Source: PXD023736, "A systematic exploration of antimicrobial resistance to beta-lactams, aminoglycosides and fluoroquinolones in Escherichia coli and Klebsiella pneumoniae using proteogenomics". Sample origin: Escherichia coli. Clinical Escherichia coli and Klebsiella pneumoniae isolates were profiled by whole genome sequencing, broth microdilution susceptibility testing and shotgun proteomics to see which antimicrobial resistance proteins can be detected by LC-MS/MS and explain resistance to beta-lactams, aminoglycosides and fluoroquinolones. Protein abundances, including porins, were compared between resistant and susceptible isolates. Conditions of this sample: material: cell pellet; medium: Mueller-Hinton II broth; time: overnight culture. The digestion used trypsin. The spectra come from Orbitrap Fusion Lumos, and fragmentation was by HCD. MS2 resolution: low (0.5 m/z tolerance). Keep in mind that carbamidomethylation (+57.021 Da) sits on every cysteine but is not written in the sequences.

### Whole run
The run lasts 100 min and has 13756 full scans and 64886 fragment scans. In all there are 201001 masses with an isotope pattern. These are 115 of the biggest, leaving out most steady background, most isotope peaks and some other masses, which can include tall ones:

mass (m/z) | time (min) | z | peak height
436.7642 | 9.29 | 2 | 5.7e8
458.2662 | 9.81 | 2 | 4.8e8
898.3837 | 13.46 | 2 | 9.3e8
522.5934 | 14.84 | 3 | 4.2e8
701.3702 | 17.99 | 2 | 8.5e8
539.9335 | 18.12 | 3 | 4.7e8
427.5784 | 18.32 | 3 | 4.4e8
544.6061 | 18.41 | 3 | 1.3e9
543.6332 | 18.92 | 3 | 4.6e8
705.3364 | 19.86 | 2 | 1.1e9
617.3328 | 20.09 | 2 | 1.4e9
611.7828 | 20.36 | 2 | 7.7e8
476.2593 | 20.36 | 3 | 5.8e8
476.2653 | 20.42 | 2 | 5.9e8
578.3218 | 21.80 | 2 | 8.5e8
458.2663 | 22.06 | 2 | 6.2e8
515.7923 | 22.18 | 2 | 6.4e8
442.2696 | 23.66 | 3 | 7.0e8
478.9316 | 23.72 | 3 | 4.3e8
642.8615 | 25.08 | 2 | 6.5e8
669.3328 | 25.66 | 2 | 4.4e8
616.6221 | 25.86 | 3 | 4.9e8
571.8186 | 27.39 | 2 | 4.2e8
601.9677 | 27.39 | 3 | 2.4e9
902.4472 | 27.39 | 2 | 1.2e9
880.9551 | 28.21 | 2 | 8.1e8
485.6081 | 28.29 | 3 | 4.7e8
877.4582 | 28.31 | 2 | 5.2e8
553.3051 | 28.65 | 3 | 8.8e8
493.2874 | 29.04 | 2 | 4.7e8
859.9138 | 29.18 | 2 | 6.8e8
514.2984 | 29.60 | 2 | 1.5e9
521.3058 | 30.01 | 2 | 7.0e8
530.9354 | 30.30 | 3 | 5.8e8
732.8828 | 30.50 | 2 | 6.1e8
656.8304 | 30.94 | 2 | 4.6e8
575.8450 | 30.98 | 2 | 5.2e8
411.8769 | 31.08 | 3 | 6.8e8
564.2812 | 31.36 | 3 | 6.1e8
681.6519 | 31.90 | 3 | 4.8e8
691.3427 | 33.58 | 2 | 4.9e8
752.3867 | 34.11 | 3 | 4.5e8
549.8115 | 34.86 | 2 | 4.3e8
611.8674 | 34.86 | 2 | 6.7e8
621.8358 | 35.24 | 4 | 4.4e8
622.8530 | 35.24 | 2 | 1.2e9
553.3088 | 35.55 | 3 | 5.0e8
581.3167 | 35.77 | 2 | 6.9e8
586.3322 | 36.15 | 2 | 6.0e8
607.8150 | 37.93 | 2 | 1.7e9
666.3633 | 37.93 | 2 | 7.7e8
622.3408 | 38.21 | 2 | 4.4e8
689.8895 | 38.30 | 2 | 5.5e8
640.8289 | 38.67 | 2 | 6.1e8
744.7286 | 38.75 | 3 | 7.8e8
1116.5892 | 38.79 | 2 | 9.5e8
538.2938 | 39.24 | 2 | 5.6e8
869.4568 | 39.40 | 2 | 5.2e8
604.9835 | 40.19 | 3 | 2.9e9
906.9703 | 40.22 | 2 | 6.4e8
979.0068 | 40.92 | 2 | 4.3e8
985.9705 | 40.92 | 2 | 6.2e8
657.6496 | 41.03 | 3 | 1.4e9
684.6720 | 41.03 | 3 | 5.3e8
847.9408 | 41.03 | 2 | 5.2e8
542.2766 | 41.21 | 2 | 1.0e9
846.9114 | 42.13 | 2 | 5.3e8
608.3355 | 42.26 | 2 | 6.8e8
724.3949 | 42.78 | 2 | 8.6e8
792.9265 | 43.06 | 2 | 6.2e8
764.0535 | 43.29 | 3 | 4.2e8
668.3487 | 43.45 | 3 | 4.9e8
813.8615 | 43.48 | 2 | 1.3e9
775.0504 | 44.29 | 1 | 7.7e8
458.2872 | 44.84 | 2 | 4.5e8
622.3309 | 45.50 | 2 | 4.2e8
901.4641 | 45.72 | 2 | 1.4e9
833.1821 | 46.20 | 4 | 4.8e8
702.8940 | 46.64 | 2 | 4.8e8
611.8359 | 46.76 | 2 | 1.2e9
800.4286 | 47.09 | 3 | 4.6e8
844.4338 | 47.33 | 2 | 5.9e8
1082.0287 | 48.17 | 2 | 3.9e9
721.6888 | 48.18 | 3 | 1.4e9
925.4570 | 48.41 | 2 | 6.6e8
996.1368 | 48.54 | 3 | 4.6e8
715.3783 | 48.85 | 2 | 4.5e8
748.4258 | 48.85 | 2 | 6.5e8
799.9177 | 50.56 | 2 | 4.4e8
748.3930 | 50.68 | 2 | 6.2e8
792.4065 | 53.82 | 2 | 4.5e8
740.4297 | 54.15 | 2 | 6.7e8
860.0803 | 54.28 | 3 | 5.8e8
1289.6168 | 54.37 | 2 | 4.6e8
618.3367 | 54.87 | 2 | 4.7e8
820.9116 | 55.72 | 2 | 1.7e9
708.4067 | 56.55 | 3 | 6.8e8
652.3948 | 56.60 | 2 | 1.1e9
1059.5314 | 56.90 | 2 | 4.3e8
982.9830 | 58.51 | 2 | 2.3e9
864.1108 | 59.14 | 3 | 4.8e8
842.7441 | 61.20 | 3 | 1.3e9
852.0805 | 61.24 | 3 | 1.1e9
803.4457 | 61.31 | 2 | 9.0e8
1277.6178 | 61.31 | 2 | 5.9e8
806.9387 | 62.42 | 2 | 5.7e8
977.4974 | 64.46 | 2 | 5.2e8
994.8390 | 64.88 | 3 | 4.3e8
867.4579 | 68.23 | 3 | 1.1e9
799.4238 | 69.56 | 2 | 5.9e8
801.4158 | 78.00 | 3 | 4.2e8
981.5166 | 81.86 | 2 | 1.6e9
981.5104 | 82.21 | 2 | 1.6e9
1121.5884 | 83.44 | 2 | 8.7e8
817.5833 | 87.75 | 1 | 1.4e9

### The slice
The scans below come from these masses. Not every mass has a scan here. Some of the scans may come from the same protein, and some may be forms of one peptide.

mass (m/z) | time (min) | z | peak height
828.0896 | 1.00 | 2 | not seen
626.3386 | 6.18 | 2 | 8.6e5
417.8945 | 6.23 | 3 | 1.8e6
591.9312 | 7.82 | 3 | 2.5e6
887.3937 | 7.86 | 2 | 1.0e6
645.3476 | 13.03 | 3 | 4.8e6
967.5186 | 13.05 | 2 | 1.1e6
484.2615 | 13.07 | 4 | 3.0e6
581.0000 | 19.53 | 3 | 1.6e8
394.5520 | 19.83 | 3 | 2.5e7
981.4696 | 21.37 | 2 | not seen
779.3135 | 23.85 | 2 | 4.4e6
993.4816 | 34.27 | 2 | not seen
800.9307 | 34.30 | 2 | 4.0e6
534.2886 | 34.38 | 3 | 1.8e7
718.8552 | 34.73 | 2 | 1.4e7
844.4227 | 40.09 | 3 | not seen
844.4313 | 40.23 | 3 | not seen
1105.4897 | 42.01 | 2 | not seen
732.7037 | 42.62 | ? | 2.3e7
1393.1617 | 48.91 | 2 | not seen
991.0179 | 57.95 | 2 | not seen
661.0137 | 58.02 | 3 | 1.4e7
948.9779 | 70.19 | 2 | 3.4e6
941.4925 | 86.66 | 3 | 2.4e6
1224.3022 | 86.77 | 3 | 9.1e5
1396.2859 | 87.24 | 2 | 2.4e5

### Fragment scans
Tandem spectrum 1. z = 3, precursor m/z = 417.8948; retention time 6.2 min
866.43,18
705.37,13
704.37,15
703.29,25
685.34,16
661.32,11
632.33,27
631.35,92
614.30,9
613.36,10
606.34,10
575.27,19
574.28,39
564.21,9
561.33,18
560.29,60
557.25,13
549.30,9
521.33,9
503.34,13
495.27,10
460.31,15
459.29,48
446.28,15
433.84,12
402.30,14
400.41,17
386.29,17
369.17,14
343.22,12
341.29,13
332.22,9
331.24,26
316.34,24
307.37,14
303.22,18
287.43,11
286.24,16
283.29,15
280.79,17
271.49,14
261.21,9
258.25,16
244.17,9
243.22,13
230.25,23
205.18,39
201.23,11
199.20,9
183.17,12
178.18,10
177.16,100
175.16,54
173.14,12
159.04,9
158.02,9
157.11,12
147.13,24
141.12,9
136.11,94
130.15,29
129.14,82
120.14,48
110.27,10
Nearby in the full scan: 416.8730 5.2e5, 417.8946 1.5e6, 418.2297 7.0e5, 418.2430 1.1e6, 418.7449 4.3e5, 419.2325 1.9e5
Rank 1: KSGLYEDGVRK
Posterior probability: 99%
Other possibilities: none found
From: 4-hydroxy-3-methylbut-2-en-1-yl diphosphate synthase (flavodoxin) (ispG, P62622)
What each peak is: 136.11 (imm Y); 129.14 (y1-18); 459.29 (y4); 574.28 (y5); 703.29 (y6); 147.13 (y1); 575.27 (y5 iso1); 303.22 (y2); 866.43 (y7); 386.29 (b4); 460.31 (y4 iso1); 402.30 (y3); 433.84 (y7^2); 549.30 (b5)

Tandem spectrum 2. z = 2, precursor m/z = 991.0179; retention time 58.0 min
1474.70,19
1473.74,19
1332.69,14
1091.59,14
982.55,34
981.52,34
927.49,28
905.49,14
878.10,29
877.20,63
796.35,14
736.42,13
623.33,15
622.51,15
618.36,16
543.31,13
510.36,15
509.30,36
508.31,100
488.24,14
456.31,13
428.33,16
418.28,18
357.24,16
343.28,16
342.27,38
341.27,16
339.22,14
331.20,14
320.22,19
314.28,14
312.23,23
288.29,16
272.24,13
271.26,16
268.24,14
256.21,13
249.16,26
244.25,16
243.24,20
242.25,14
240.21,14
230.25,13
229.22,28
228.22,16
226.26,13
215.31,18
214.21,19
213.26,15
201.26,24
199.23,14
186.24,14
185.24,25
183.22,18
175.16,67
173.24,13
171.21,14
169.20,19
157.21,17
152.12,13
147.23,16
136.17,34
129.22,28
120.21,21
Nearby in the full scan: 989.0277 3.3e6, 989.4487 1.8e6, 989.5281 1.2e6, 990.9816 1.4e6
Rank 1: LDLVQFQRPAW[+3.9949]DGYLR
Posterior probability: 40%
Other possibilities: none found
From: Trehalose-6-phosphate synthase (otsA, Q8XCE7), if the peptide is right
What each peak is: 508.31 (y4); 175.16 (y1); 877.20 (y14^2); 342.27 (b3); 509.30 (y4 iso1); 136.17 (imm Y); 981.52 (y8); 229.22 (b2); 201.26 (a2); 120.21 (imm F); 1474.70 (b12 iso1); 1473.74 (b12); 157.21 (y1-18); 288.29 (y2); 271.26 (y2-17); 623.33 (y5); 314.28 (a3); 796.35 (y6-17)

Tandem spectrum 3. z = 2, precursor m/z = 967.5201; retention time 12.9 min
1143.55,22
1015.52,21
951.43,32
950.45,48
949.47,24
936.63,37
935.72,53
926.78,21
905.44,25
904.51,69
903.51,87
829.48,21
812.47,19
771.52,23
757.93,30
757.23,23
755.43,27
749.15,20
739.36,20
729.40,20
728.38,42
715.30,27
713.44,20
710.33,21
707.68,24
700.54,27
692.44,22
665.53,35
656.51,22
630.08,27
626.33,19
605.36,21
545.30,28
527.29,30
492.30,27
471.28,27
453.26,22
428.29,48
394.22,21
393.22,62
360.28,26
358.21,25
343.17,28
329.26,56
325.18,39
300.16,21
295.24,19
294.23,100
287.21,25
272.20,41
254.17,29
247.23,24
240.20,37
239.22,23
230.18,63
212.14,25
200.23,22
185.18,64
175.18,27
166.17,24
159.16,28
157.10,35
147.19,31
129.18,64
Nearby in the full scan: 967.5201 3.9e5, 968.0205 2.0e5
Rank 1: LASAQKETGEKDALVVM[+15.9949]K
Posterior probability: 99%
Other possibilities: none found
From: Acetyl-coenzyme A carboxylase carboxyl transferase subunit beta (accD, P0A9Q6)
What each peak is: 294.23 (y2); 129.18 (y1-18); 185.18 (b2); 393.22 (y3); 728.38 (b7); 272.20 (b3); 325.18 (b4-18); 665.53 (b13^2); 157.10 (a2); 147.19 (y1); 254.17 (b3-18); 343.17 (b4); 492.30 (y4); 471.28 (b5); 630.08 (b12^2); 771.52 (b15^2); 453.26 (b5-18); 1143.55 (b11); 1015.52 (b10); 710.33 (b7-18); 605.36 (y5); 829.48 (b8); 394.22 (y3 iso1); 729.40 (b7 iso1); 812.47 (b8-17)

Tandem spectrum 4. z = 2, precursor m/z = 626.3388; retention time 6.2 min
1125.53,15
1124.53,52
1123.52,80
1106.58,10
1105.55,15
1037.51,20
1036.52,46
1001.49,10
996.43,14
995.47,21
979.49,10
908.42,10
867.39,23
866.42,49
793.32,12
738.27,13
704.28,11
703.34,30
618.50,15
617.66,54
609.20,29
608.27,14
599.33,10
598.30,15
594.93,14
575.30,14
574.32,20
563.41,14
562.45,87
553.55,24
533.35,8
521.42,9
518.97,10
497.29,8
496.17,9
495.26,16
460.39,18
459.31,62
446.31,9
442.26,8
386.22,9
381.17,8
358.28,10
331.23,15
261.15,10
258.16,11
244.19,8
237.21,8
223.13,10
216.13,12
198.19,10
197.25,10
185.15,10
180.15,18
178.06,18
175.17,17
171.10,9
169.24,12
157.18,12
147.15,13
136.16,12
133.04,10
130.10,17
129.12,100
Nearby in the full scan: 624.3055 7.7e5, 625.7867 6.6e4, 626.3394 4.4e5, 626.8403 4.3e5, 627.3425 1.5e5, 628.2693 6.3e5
The same neutral mass as scan 1, in a different charge state and at about the same time. Shared peaks include that scan's b4, y1, y4, y5, y6 and y7.
Rank 1: KSGLYEDGVRK
Posterior probability: 99%
Other possibilities: none found
From: 4-hydroxy-3-methylbut-2-en-1-yl diphosphate synthase (flavodoxin) (ispG, P62622)
What each peak is: 129.12 (y1-18); 562.45 (y10^2); 1123.52 (y10); 459.31 (y4); 617.66 (prec-18^2); 1124.53 (y10 iso1); 866.42 (y7); 1036.52 (y9); 703.34 (y6); 867.39 (y7 iso1); 1037.51 (y9 iso1); 574.32 (y5); 460.39 (y4 iso1); 1105.55 (b10); 147.15 (y1); 216.13 (b2); 793.32 (b7); 136.16 (imm Y); 704.28 (y6 iso1); 979.49 (y8); 358.28 (a4); 518.97 (y9^2); 386.22 (b4); 442.26 (y4-17)

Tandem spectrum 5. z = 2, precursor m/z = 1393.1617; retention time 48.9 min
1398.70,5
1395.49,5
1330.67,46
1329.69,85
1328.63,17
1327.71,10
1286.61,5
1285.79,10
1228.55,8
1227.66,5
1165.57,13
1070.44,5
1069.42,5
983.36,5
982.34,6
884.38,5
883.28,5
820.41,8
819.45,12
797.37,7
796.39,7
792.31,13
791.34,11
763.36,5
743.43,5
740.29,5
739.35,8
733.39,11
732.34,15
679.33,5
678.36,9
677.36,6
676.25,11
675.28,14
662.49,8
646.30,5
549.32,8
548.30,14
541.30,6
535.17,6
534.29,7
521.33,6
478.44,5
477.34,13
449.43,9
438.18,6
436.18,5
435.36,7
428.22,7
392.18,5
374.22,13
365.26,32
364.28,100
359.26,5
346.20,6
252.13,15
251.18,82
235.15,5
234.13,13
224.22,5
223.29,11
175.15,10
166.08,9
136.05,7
Rank 1: LHLIANEPGTYDGISASYSGPGFSGM[+15.9949]K
Posterior probability: 90%
Other possibilities: none found
From: Ubiquinol oxidase subunit 2 (cyoA, A0A9Q6Z9G2)
What each peak is: 364.28 (b3); 251.18 (b2); 365.26 (b3 iso1); 548.30 (b5); 234.13 (b2-17); 477.34 (b4); 223.29 (a2); 791.34 (b7 or b15^2); 1327.71 (y26-18^2); 449.43 (a4); 739.35 (y7); 662.49 (b6); 796.39 (y8); 136.05 (imm Y); 346.20 (b3-18); 438.18 (y4); 478.44 (b4 iso1); 883.28 (y9); 646.30 (y13^2)

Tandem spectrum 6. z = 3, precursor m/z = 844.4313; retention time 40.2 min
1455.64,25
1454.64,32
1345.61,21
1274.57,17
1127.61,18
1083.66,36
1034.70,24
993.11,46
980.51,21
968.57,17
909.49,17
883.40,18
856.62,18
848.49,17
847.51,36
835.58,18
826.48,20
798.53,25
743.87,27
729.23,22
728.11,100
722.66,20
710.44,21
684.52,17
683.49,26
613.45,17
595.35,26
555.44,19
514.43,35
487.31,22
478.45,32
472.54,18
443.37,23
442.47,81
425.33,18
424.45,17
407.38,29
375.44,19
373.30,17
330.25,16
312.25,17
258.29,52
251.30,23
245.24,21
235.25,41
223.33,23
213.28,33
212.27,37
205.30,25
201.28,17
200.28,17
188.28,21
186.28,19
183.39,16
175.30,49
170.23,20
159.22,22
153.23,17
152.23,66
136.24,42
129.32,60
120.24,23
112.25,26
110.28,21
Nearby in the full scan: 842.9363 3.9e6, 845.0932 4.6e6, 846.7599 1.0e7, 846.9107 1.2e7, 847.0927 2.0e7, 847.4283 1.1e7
Rank 1: SAVLSSM[+15.9949]QGSLPGGCDAVDKIPVAR
Posterior probability: 90%
Other possibilities: none found
From: Biotin sulfoxide reductase (bisC, P20099)
What each peak is: 728.11 (y14^2); 442.47 (y4); 258.29 (b3); 175.30 (y1); 1083.66 (y10); 1454.64 (y14); 683.49 (y6); 798.53 (y7); 1455.64 (y14 iso1); 443.37 (y4 iso1); 159.22 (b2); 555.44 (y5); 856.62 (y17^2); 425.33 (y4-17); 968.57 (y9)

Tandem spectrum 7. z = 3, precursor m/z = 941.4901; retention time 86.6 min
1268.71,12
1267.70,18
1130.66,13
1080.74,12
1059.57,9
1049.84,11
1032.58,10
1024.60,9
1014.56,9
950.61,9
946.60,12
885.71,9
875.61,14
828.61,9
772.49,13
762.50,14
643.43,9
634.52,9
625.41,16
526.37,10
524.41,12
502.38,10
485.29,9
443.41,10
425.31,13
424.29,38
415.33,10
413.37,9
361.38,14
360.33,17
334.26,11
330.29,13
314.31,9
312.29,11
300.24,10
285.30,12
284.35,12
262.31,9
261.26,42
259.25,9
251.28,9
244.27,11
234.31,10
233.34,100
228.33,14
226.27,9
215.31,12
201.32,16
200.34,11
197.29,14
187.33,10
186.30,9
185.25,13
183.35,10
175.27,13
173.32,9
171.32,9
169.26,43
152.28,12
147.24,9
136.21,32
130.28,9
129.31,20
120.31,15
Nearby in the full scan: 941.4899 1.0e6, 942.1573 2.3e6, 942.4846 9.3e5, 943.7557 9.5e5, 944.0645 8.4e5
Rank 1: M[+15.9949]IYSTLAEELSTTVHALALHTYTIK
Posterior probability: 99%
Other possibilities: none found
From: DNA-binding transcriptional regulator BolA (bolA, P0ABE2)
What each peak is: 233.34 (a2); 261.26 (b2); 424.29 (b3); 136.21 (imm Y); 1267.70 (y11); 625.41 (y5); 361.38 (y3); 762.50 (y6); 875.61 (y7); 1130.66 (y10); 425.31 (b3 iso1); 524.41 (y4); 946.60 (y8); 1268.71 (y11 iso1); 1049.84 (y19^2); 147.24 (y1); 1059.57 (y9); 634.52 (y11^2); 828.61 (y15^2)

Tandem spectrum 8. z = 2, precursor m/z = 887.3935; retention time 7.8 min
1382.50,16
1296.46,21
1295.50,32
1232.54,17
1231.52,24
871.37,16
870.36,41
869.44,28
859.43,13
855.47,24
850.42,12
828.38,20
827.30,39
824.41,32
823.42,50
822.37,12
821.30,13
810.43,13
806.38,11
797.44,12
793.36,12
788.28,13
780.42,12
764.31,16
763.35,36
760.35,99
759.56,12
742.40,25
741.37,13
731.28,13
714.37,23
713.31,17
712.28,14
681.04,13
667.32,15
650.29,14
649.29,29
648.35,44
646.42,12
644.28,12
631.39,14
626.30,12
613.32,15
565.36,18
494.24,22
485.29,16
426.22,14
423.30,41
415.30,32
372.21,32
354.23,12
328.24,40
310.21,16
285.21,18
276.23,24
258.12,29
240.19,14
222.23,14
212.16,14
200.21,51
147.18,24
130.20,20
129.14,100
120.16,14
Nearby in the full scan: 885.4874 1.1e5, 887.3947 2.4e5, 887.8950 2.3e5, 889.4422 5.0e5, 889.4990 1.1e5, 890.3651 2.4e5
Rank 1: AKQSPNSM[+15.9949]SDM[+15.9949]AAFEK
Posterior probability: 99%
Other possibilities: none found
From: Ubiquinol oxidase subunit 2 (cyoA, A0A9Q6Z9G2)
What each peak is: 129.14 (y1-18); 200.21 (b2); 423.30 (y3); 328.24 (b3); 827.30 (y7); 415.30 (b4); 258.12 (y2-18); 147.18 (y1); 276.23 (y2); 494.24 (y4 or b5-18); 828.38 (y7 iso1); 565.36 (y5); 713.31 (b7); 310.21 (b3-18); 712.28 (y6); 120.16 (imm F); 810.43 (y7-17); 626.30 (b6)

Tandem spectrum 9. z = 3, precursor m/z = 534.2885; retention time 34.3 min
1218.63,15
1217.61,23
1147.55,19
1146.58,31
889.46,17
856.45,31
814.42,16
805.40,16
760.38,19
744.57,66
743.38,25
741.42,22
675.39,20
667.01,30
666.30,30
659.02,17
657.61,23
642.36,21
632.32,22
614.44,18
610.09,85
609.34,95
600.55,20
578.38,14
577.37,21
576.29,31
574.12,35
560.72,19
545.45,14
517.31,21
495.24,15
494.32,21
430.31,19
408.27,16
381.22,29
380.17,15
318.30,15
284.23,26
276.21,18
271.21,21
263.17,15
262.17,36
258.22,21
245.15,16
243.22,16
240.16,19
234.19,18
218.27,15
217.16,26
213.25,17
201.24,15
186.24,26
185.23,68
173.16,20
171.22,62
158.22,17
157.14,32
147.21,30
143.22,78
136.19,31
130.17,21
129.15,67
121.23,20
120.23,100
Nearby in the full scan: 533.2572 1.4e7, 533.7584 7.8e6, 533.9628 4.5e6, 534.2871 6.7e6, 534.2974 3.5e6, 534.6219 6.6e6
Rank 1: IGVNAGSLEKDLQEK
Posterior probability: 99%
Other possibilities: none found
From: 4-hydroxy-3-methylbut-2-en-1-yl diphosphate synthase (flavodoxin) (ispG, P62622)
What each peak is: 609.34 (y11^2); 143.22 (a2); 129.15 (y1-18); 744.57 (y14^2); 171.22 (b2); 574.12 (y10^2); 1146.58 (y10); 147.21 (y1); 666.30 (y12^2); 743.38 (y6-17); 1217.61 (y11); 632.32 (y5); 517.31 (y4); 258.22 (y2-18); 494.32 (b6-18); 1147.55 (y10 iso1); 760.38 (y6); 614.44 (y5-18); 276.21 (y2); 889.46 (y7); 1218.63 (y11 iso1); 545.45 (y9^2)

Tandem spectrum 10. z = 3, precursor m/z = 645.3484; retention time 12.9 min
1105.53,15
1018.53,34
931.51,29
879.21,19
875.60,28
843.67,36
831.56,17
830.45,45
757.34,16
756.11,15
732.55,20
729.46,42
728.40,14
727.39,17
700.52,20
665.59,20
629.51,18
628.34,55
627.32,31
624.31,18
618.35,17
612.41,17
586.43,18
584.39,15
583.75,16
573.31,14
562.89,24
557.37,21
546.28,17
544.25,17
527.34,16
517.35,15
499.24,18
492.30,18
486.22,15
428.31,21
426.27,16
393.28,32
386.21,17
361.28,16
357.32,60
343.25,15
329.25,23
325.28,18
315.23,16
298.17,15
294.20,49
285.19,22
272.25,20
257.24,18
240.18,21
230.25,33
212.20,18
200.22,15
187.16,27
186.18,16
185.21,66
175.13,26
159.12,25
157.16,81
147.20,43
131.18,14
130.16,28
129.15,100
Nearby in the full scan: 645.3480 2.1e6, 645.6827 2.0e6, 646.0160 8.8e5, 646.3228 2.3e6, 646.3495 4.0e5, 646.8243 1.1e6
Same neutral mass as scan 3, in a different charge state and at about the same time. The peaks in common include scan 3's b2, b3, b4, b13^2, y1, y2, y3 and y4.
Rank 1: LASAQKETGEKDALVVM[+15.9949]K
Posterior probability: 99%
Other possibilities: none found
From: Acetyl-coenzyme A carboxylase carboxyl transferase subunit beta (accD, P0A9Q6)
What each peak is: 129.15 (y1-18); 157.16 (a2); 185.21 (b2); 294.20 (y2); 147.20 (y1); 393.28 (y3); 875.60 (y16^2); 665.59 (b13^2); 272.25 (b3); 732.55 (y13^2); 325.28 (b4-18); 492.30 (y4); 1105.53 (y10); 343.25 (b4)

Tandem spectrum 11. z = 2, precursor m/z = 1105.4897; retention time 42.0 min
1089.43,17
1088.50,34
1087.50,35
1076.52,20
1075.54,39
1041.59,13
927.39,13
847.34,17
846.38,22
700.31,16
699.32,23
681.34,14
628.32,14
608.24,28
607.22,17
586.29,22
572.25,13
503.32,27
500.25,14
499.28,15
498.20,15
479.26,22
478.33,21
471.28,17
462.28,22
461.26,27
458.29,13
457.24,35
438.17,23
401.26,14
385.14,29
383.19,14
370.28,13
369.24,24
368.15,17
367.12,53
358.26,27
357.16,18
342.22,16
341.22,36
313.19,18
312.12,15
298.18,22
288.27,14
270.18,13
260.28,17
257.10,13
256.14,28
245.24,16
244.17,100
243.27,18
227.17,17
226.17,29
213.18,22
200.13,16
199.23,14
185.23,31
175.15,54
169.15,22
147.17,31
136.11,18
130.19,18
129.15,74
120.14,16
Rank 1: unidentified

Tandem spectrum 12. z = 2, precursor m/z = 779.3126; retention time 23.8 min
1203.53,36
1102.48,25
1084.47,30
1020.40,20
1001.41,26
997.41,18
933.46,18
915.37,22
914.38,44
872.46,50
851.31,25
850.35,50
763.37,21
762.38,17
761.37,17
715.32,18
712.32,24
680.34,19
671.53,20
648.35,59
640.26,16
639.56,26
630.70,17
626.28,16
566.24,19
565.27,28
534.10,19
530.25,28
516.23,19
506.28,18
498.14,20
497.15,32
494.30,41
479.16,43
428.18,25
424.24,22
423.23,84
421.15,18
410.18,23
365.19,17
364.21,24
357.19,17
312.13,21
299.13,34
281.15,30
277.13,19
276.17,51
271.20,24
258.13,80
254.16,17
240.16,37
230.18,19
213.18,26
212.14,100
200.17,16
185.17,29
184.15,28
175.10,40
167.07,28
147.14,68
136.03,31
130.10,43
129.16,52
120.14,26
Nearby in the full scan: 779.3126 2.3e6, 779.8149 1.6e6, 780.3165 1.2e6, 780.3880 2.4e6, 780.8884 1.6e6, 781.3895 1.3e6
Against scan 8, the neutral mass is about 216.16 Da lighter. The peaks in common include that scan's y1, y2, y3, y5 and y6. Moved by the same mass: that scan's b6 to 410.18 (b4 here), b7 to 497.15 (b5 here).
Rank 1: [-17.0265]-QSPNSM[+15.9949]SDM[+15.9949]AAFEK
Posterior probability: 99%
Other possibilities: none found
From: Ubiquinol oxidase subunit 2 (cyoA, A0A9Q6Z9G2)
What each peak is: 423.23 (y3); 258.13 (y2-18); 147.14 (y1); 129.16 (y1-18); 276.17 (y2); 914.38 (y8); 479.16 (b5-18); 494.30 (y4); 497.15 (b5); 565.27 (y5); 120.14 (imm F); 712.32 (y6); 410.18 (b4); 424.24 (y3 iso1); 915.37 (y8 iso1); 680.34 (y12^2); 626.28 (b6-18)

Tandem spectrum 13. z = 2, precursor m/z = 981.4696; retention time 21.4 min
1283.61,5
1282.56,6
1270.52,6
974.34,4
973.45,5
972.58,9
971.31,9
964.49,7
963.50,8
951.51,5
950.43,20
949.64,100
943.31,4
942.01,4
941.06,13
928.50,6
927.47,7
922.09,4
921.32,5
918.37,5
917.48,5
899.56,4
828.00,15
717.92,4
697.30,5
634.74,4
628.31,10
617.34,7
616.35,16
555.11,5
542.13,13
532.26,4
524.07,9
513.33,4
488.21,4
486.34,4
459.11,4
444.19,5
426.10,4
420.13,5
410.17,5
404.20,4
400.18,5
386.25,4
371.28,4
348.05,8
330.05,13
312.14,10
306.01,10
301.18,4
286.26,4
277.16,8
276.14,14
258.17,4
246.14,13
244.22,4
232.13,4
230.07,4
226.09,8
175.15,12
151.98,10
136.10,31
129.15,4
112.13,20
Rank 1: KDRLDNNDM[+15.9949]IDQLEAR
Posterior probability: 90%
Other possibilities: none found
From: 4-hydroxy-3-methylbut-2-en-1-yl diphosphate synthase (flavodoxin) (ispG, P62622)
What each peak is: 616.35 (y5); 246.14 (y2); 175.15 (y1); 628.31 (b5); 971.31 (b8); 972.58 (prec-18^2); 226.09 (b2-18); 617.34 (y5 iso1); 917.48 (y15^2); 400.18 (b3); 488.21 (y4); 513.33 (b4); 244.22 (b2)

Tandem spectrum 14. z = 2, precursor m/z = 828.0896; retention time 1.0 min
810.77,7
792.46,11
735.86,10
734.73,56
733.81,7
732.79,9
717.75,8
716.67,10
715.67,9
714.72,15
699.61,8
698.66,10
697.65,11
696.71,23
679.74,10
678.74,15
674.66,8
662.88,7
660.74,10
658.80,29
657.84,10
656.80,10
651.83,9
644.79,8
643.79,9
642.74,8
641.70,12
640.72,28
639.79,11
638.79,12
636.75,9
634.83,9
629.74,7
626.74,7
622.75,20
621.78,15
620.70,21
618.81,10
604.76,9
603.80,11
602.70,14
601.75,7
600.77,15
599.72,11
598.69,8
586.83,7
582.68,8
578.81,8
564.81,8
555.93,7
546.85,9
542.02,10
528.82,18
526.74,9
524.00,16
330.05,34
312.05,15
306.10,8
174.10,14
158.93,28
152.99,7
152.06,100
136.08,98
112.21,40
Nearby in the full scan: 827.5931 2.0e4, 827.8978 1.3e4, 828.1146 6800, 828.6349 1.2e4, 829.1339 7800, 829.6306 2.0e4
Rank 1: unassigned

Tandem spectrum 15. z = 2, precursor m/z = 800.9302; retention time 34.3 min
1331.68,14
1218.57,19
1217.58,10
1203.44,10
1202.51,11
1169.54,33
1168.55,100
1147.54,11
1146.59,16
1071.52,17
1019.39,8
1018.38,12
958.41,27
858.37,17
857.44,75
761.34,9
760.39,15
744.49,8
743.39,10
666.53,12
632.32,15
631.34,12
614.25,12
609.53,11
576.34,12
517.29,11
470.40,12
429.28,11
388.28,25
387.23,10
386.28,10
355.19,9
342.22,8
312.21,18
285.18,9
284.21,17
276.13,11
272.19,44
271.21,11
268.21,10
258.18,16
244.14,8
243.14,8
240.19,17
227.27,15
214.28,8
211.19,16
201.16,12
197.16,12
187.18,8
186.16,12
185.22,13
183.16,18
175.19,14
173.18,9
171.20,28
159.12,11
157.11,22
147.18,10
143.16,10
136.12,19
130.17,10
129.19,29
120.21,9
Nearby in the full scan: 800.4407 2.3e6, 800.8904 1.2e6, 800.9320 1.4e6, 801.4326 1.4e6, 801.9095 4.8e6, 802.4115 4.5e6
Same neutral mass as scan 9, at another charge and at about the same time. Recurring here: that scan's y2, y4, y5, y6, y10, y11, y11^2 and y12^2.
Rank 1: IGVNAGSLEKDLQEK
Posterior probability: 99%
Other possibilities: none found
From: 4-hydroxy-3-methylbut-2-en-1-yl diphosphate synthase (flavodoxin) (ispG, P62622)
What each peak is: 129.19 (y1-18); 171.20 (b2); 1071.52 (y9-18); 258.18 (y2-18); 1146.59 (y10); 760.39 (y6); 632.32 (y5); 1331.68 (y12); 666.53 (y12^2); 1147.54 (y10 iso1); 609.53 (y11^2); 276.13 (y2); 517.29 (y4); 387.23 (y3-17); 743.39 (y6-17); 147.18 (y1); 143.16 (a2); 1217.58 (y11); 761.34 (y6 iso1)

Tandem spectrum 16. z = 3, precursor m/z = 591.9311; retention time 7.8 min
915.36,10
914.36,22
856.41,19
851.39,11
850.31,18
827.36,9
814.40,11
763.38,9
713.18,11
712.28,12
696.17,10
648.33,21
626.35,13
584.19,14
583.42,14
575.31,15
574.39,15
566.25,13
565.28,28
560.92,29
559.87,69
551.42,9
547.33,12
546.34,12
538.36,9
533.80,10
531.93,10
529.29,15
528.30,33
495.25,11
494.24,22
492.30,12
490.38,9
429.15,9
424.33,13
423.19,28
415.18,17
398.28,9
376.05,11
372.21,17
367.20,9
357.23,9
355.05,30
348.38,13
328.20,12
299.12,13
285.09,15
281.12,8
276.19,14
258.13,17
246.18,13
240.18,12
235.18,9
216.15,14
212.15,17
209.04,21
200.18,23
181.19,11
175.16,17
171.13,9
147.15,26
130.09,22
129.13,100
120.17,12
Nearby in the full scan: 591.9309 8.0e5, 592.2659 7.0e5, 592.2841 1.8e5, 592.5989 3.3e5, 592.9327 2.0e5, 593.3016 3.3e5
Same neutral mass as scan 8, at another charge and at about the same time. Recurring here: scan 8's b4, b6, y1, y2, y3, y5, y6 and y7.
Rank 1: AKQSPNSM[+15.9949]SDM[+15.9949]AAFEK
Posterior probability: 99%
Other possibilities: none found
From: Ubiquinol oxidase subunit 2 (cyoA, A0A9Q6Z9G2)
What each peak is: 129.13 (y1-18); 565.28 (y5); 423.19 (y3); 147.15 (y1); 200.18 (b2); 494.24 (y4); 914.36 (y8); 415.18 (b4); 258.13 (y2-18); 276.19 (y2); 626.35 (b6); 566.25 (y5 iso1); 120.17 (imm F); 712.28 (y6); 328.20 (b3); 814.40 (b15^2); 915.36 (y8 iso1); 531.93 (b10^2); 827.36 (y7)

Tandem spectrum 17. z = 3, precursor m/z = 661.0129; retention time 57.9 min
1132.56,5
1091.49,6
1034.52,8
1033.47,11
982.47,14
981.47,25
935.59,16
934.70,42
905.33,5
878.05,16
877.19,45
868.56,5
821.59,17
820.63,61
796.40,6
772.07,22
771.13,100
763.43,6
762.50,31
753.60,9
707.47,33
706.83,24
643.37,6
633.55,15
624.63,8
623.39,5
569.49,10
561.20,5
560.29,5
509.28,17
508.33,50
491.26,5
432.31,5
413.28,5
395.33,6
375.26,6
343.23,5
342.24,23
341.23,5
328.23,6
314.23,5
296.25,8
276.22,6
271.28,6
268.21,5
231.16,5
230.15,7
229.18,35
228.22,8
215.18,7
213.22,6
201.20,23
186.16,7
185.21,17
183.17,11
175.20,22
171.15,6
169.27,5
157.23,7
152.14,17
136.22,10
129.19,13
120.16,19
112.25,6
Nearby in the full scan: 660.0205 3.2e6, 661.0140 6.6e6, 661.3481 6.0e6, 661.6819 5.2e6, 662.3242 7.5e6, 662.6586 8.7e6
Rank 1: LDLVQFQRPAW[+3.9949]DGYLR
Posterior probability: 90%
Other possibilities: none found
From: Trehalose-6-phosphate synthase (otsA, Q8XCE7)
What each peak is: 771.13 (y12^2); 820.63 (y13^2); 508.33 (y4); 877.19 (y14^2); 934.70 (y15^2); 229.18 (b2); 981.47 (y8); 706.83 (y11^2); 342.24 (b3); 201.20 (a2); 175.20 (y1); 120.16 (imm F); 509.28 (y4 iso1); 633.55 (y10^2); 982.47 (y8 iso1); 569.49 (y9^2 or b5); 136.22 (imm Y); 157.23 (y1-18); 796.40 (y6-17); 271.28 (y2-17); 413.28 (a4); 560.29 (y9-18^2); 623.39 (y5); 314.23 (a3)

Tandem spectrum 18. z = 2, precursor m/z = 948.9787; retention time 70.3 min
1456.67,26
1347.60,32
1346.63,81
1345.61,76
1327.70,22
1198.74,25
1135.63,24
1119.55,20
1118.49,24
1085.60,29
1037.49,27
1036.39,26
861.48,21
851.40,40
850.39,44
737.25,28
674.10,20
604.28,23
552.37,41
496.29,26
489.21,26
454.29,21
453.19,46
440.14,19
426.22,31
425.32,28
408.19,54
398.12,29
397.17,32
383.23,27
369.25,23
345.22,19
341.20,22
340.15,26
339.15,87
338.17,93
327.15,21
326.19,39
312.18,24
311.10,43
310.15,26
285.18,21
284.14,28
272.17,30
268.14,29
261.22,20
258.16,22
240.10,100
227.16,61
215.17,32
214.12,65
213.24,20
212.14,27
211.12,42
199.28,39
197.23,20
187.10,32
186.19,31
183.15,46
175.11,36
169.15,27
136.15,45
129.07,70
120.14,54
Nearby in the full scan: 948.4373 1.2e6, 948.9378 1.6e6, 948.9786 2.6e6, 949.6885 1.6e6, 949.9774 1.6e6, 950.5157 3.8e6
Rank 1: [-17.0265]-QQVNVPLVADIHFDYR
Posterior probability: 90%
Other possibilities: none found
From: 4-hydroxy-3-methylbut-2-en-1-yl diphosphate synthase (flavodoxin) (ispG, P62622)
What each peak is: 240.10 (b2); 338.17 (y2); 1345.61 (y11); 120.14 (imm F); 453.19 (y3 or b4); 136.15 (imm Y); 850.39 (y6); 311.10 (a3); 552.37 (b5); 175.11 (y1); 737.25 (y5); 1036.39 (y8); 1118.49 (y9-17); 1135.63 (y9); 1327.70 (y11-18); 861.48 (b8); 1119.55 (y9-17 iso1)

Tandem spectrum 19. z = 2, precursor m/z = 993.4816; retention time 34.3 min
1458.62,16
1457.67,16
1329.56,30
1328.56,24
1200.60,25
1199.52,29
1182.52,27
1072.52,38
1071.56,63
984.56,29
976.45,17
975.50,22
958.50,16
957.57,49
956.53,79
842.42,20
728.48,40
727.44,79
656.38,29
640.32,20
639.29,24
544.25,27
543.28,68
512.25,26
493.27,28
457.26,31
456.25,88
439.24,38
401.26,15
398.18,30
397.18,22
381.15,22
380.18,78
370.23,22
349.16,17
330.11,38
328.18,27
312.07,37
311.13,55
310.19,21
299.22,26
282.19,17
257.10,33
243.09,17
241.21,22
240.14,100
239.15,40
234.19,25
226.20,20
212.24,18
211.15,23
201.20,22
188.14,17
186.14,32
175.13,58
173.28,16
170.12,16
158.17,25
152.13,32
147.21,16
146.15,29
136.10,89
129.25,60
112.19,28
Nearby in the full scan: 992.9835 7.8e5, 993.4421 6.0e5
Rank 1: NAIDKNLDGEYQLYDSK
Posterior probability: 90%
Other possibilities: none found
From: Probable diguanylate cyclase DgcQ (dgcQ, Q8XB92)
What each peak is: 136.10 (imm Y); 186.14 (b2); 1199.52 (y10-18); 656.38 (b6); 984.56 (prec-18^2); 512.25 (y4); 299.22 (b3); 1200.60 (y10-18 iso1); 158.17 (a2); 234.19 (y2); 639.29 (b6-17); 397.18 (b4-17); 282.19 (b3-17); 349.16 (y3); 1458.62 (b13-17 iso1); 1457.67 (b13-17)

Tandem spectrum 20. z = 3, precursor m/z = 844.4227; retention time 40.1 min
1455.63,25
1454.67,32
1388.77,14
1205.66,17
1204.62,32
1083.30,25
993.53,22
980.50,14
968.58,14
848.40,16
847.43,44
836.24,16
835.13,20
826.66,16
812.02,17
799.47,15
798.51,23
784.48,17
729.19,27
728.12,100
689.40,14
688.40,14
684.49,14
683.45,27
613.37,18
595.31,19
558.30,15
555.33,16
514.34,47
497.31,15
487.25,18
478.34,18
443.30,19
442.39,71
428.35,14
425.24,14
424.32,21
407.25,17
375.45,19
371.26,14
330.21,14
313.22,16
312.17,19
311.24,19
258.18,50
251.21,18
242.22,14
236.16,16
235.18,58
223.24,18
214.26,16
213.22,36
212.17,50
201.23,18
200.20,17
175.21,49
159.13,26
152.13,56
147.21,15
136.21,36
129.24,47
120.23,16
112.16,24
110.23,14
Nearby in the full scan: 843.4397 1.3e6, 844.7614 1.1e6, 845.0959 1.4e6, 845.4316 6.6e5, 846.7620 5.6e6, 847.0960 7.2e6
The same precursor as scan 6 and at about the same time. Recurring here: scan 6's y1, y4, y5, y6, y7, y9, y14 and y14^2.
Rank 1: SAVLSSM[+15.9949]QGSLPGGCDAVDKIPVAR
Posterior probability: 99%
Other possibilities: none found
From: Biotin sulfoxide reductase (bisC, P20099)
What each peak is: 728.12 (y14^2); 442.39 (y4); 258.18 (b3); 175.21 (y1); 1454.67 (y14); 683.45 (y6); 159.13 (b2); 1455.63 (y14 iso1); 798.51 (y7); 424.32 (y4-18); 443.30 (y4 iso1); 784.48 (y15^2); 555.33 (y5); 799.47 (y7 iso1); 371.26 (b4); 968.58 (y9); 684.49 (y6 iso1)

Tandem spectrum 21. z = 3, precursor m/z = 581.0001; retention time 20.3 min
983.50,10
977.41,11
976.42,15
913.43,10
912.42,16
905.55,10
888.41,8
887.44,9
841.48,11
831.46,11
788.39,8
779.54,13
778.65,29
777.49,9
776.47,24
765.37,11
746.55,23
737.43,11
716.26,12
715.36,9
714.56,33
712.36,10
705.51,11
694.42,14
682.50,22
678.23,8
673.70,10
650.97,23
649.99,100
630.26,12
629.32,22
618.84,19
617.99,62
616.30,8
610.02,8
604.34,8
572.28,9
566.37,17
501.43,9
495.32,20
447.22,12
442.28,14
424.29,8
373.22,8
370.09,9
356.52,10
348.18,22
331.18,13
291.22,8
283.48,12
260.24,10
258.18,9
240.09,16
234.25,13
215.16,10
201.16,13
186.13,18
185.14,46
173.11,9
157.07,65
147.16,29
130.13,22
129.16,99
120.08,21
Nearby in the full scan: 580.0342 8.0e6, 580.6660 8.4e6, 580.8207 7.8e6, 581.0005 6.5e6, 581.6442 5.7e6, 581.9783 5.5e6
Rank 1: ALKEPARPM[+15.9949]VAIVGGSK as its M+1 isotope
Posterior probability: 90%
Other possibilities: none found
From: Phosphoglycerate kinase (pgk, Q8XD03)
What each peak is: 649.99 (y13^2); 129.16 (y1-18); 157.07 (a2 or b3^2); 185.14 (b2); 714.56 (y14^2); 147.16 (y1); 778.65 (y15^2); 348.18 (y4); 442.28 (b4); 331.18 (y4-17); 234.25 (y2); 447.22 (y5); 291.22 (y3); 788.39 (b16-18^2); 424.29 (b4-18)

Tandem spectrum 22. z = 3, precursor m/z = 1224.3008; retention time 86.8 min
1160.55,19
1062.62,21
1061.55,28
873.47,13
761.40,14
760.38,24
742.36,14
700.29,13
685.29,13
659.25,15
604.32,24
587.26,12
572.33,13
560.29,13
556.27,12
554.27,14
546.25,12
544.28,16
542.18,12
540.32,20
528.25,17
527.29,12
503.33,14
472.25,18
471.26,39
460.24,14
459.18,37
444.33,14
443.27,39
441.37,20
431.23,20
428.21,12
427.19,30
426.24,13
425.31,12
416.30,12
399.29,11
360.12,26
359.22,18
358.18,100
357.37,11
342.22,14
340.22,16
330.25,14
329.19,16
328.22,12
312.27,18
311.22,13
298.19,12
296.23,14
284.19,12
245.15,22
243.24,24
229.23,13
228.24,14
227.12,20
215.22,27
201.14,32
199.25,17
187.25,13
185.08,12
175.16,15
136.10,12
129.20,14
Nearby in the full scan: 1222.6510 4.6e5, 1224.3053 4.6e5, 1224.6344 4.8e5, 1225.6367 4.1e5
Rank 1: LEDIITPM[+15.9949]DVSIIGCVVN[+0.9840]GPGEALVSTLGVTGGNKK
Posterior probability: 60%
Other possibilities: none found
From: 4-hydroxy-3-methylbut-2-en-1-yl diphosphate synthase (flavodoxin) (ispG, P62622), if the peptide is right
What each peak is: 358.18 (b3); 443.27 (a4); 471.26 (b4); 1061.55 (y11); 760.38 (y8); 604.32 (y6); 1062.62 (y11 iso1); 1160.55 (y12); 359.22 (b3 iso1); 742.36 (y8-18); 503.33 (y5); 761.40 (y8 iso1); 873.47 (y9); 685.29 (b6 or y7-18); 587.26 (y6-17)

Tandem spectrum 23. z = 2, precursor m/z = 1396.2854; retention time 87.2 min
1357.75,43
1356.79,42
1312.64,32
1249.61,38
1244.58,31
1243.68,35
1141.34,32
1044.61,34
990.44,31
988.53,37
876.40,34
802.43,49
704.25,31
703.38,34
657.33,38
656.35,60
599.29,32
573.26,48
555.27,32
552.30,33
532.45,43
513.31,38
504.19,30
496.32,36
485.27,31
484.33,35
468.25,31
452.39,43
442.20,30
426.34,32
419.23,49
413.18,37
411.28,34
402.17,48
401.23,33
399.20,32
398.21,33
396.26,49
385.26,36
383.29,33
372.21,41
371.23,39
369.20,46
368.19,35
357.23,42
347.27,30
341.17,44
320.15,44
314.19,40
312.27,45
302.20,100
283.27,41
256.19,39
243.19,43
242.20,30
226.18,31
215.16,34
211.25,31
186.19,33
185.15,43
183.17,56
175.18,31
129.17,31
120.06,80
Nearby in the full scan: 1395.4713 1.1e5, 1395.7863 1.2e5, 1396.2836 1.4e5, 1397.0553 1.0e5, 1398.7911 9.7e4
Rank 1: unassigned

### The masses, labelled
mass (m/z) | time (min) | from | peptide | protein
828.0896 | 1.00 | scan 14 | unlabelled | -
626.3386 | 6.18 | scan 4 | KSGLYEDGVRK | ispG
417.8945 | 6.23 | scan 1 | KSGLYEDGVRK | ispG
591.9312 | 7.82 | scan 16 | AKQSPNSM[+15.9949]SDM[+15.9949]AAFEK | cyoA
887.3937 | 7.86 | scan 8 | AKQSPNSM[+15.9949]SDM[+15.9949]AAFEK | cyoA
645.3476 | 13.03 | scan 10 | LASAQKETGEKDALVVM[+15.9949]K | accD
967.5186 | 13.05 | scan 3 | LASAQKETGEKDALVVM[+15.9949]K | accD
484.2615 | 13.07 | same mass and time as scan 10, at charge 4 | LASAQKETGEKDALVVM[+15.9949]K | accD
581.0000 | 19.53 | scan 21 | ALKEPARPM[+15.9949]VAIVGGSK as its M+1 isotope | pgk
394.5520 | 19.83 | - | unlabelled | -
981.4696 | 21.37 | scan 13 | KDRLDNNDM[+15.9949]IDQLEAR | ispG
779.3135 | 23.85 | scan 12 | [-17.0265]-QSPNSM[+15.9949]SDM[+15.9949]AAFEK | cyoA
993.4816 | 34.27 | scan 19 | NAIDKNLDGEYQLYDSK | dgcQ
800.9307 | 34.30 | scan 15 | IGVNAGSLEKDLQEK | ispG
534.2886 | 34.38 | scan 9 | IGVNAGSLEKDLQEK | ispG
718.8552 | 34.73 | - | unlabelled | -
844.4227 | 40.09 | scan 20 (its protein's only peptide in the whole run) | SAVLSSM[+15.9949]QGSLPGGCDAVDKIPVAR | bisC (rests on one peptide)
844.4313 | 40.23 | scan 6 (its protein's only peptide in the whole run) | SAVLSSM[+15.9949]QGSLPGGCDAVDKIPVAR | bisC (rests on one peptide)
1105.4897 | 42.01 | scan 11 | unlabelled | -
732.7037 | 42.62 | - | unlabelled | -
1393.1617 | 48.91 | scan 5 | LHLIANEPGTYDGISASYSGPGFSGM[+15.9949]K | cyoA
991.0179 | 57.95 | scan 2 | LDLVQFQRPAW[+3.9949]DGYLR (only a guess) | otsA, if the peptide is right
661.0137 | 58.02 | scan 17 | LDLVQFQRPAW[+3.9949]DGYLR | otsA
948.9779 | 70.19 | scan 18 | [-17.0265]-QQVNVPLVADIHFDYR | ispG
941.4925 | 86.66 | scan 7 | M[+15.9949]IYSTLAEELSTTVHALALHTYTIK | bolA
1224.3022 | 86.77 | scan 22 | LEDIITPM[+15.9949]DVSIIGCVVN[+0.9840]GPGEALVSTLGVTGGNKK (uncertain) | ispG, if the peptide is right
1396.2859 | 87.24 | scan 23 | unlabelled | -

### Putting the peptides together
- Scans 1, 4, 9, 13, 15 and 18: 4 peptides of 4-hydroxy-3-methylbut-2-en-1-yl diphosphate synthase (flavodoxin) (ispG, P62622). These scans cover residues 77-92, 134-148 and 326-351 of its 372 residues. Scan 22 may belong here too.
- Scans 5, 8, 12 and 16: 3 peptides of Ubiquinol oxidase subunit 2 (cyoA, A0A9Q6Z9G2). These scans cover residues 193-219 and 238-253 of its 315 residues.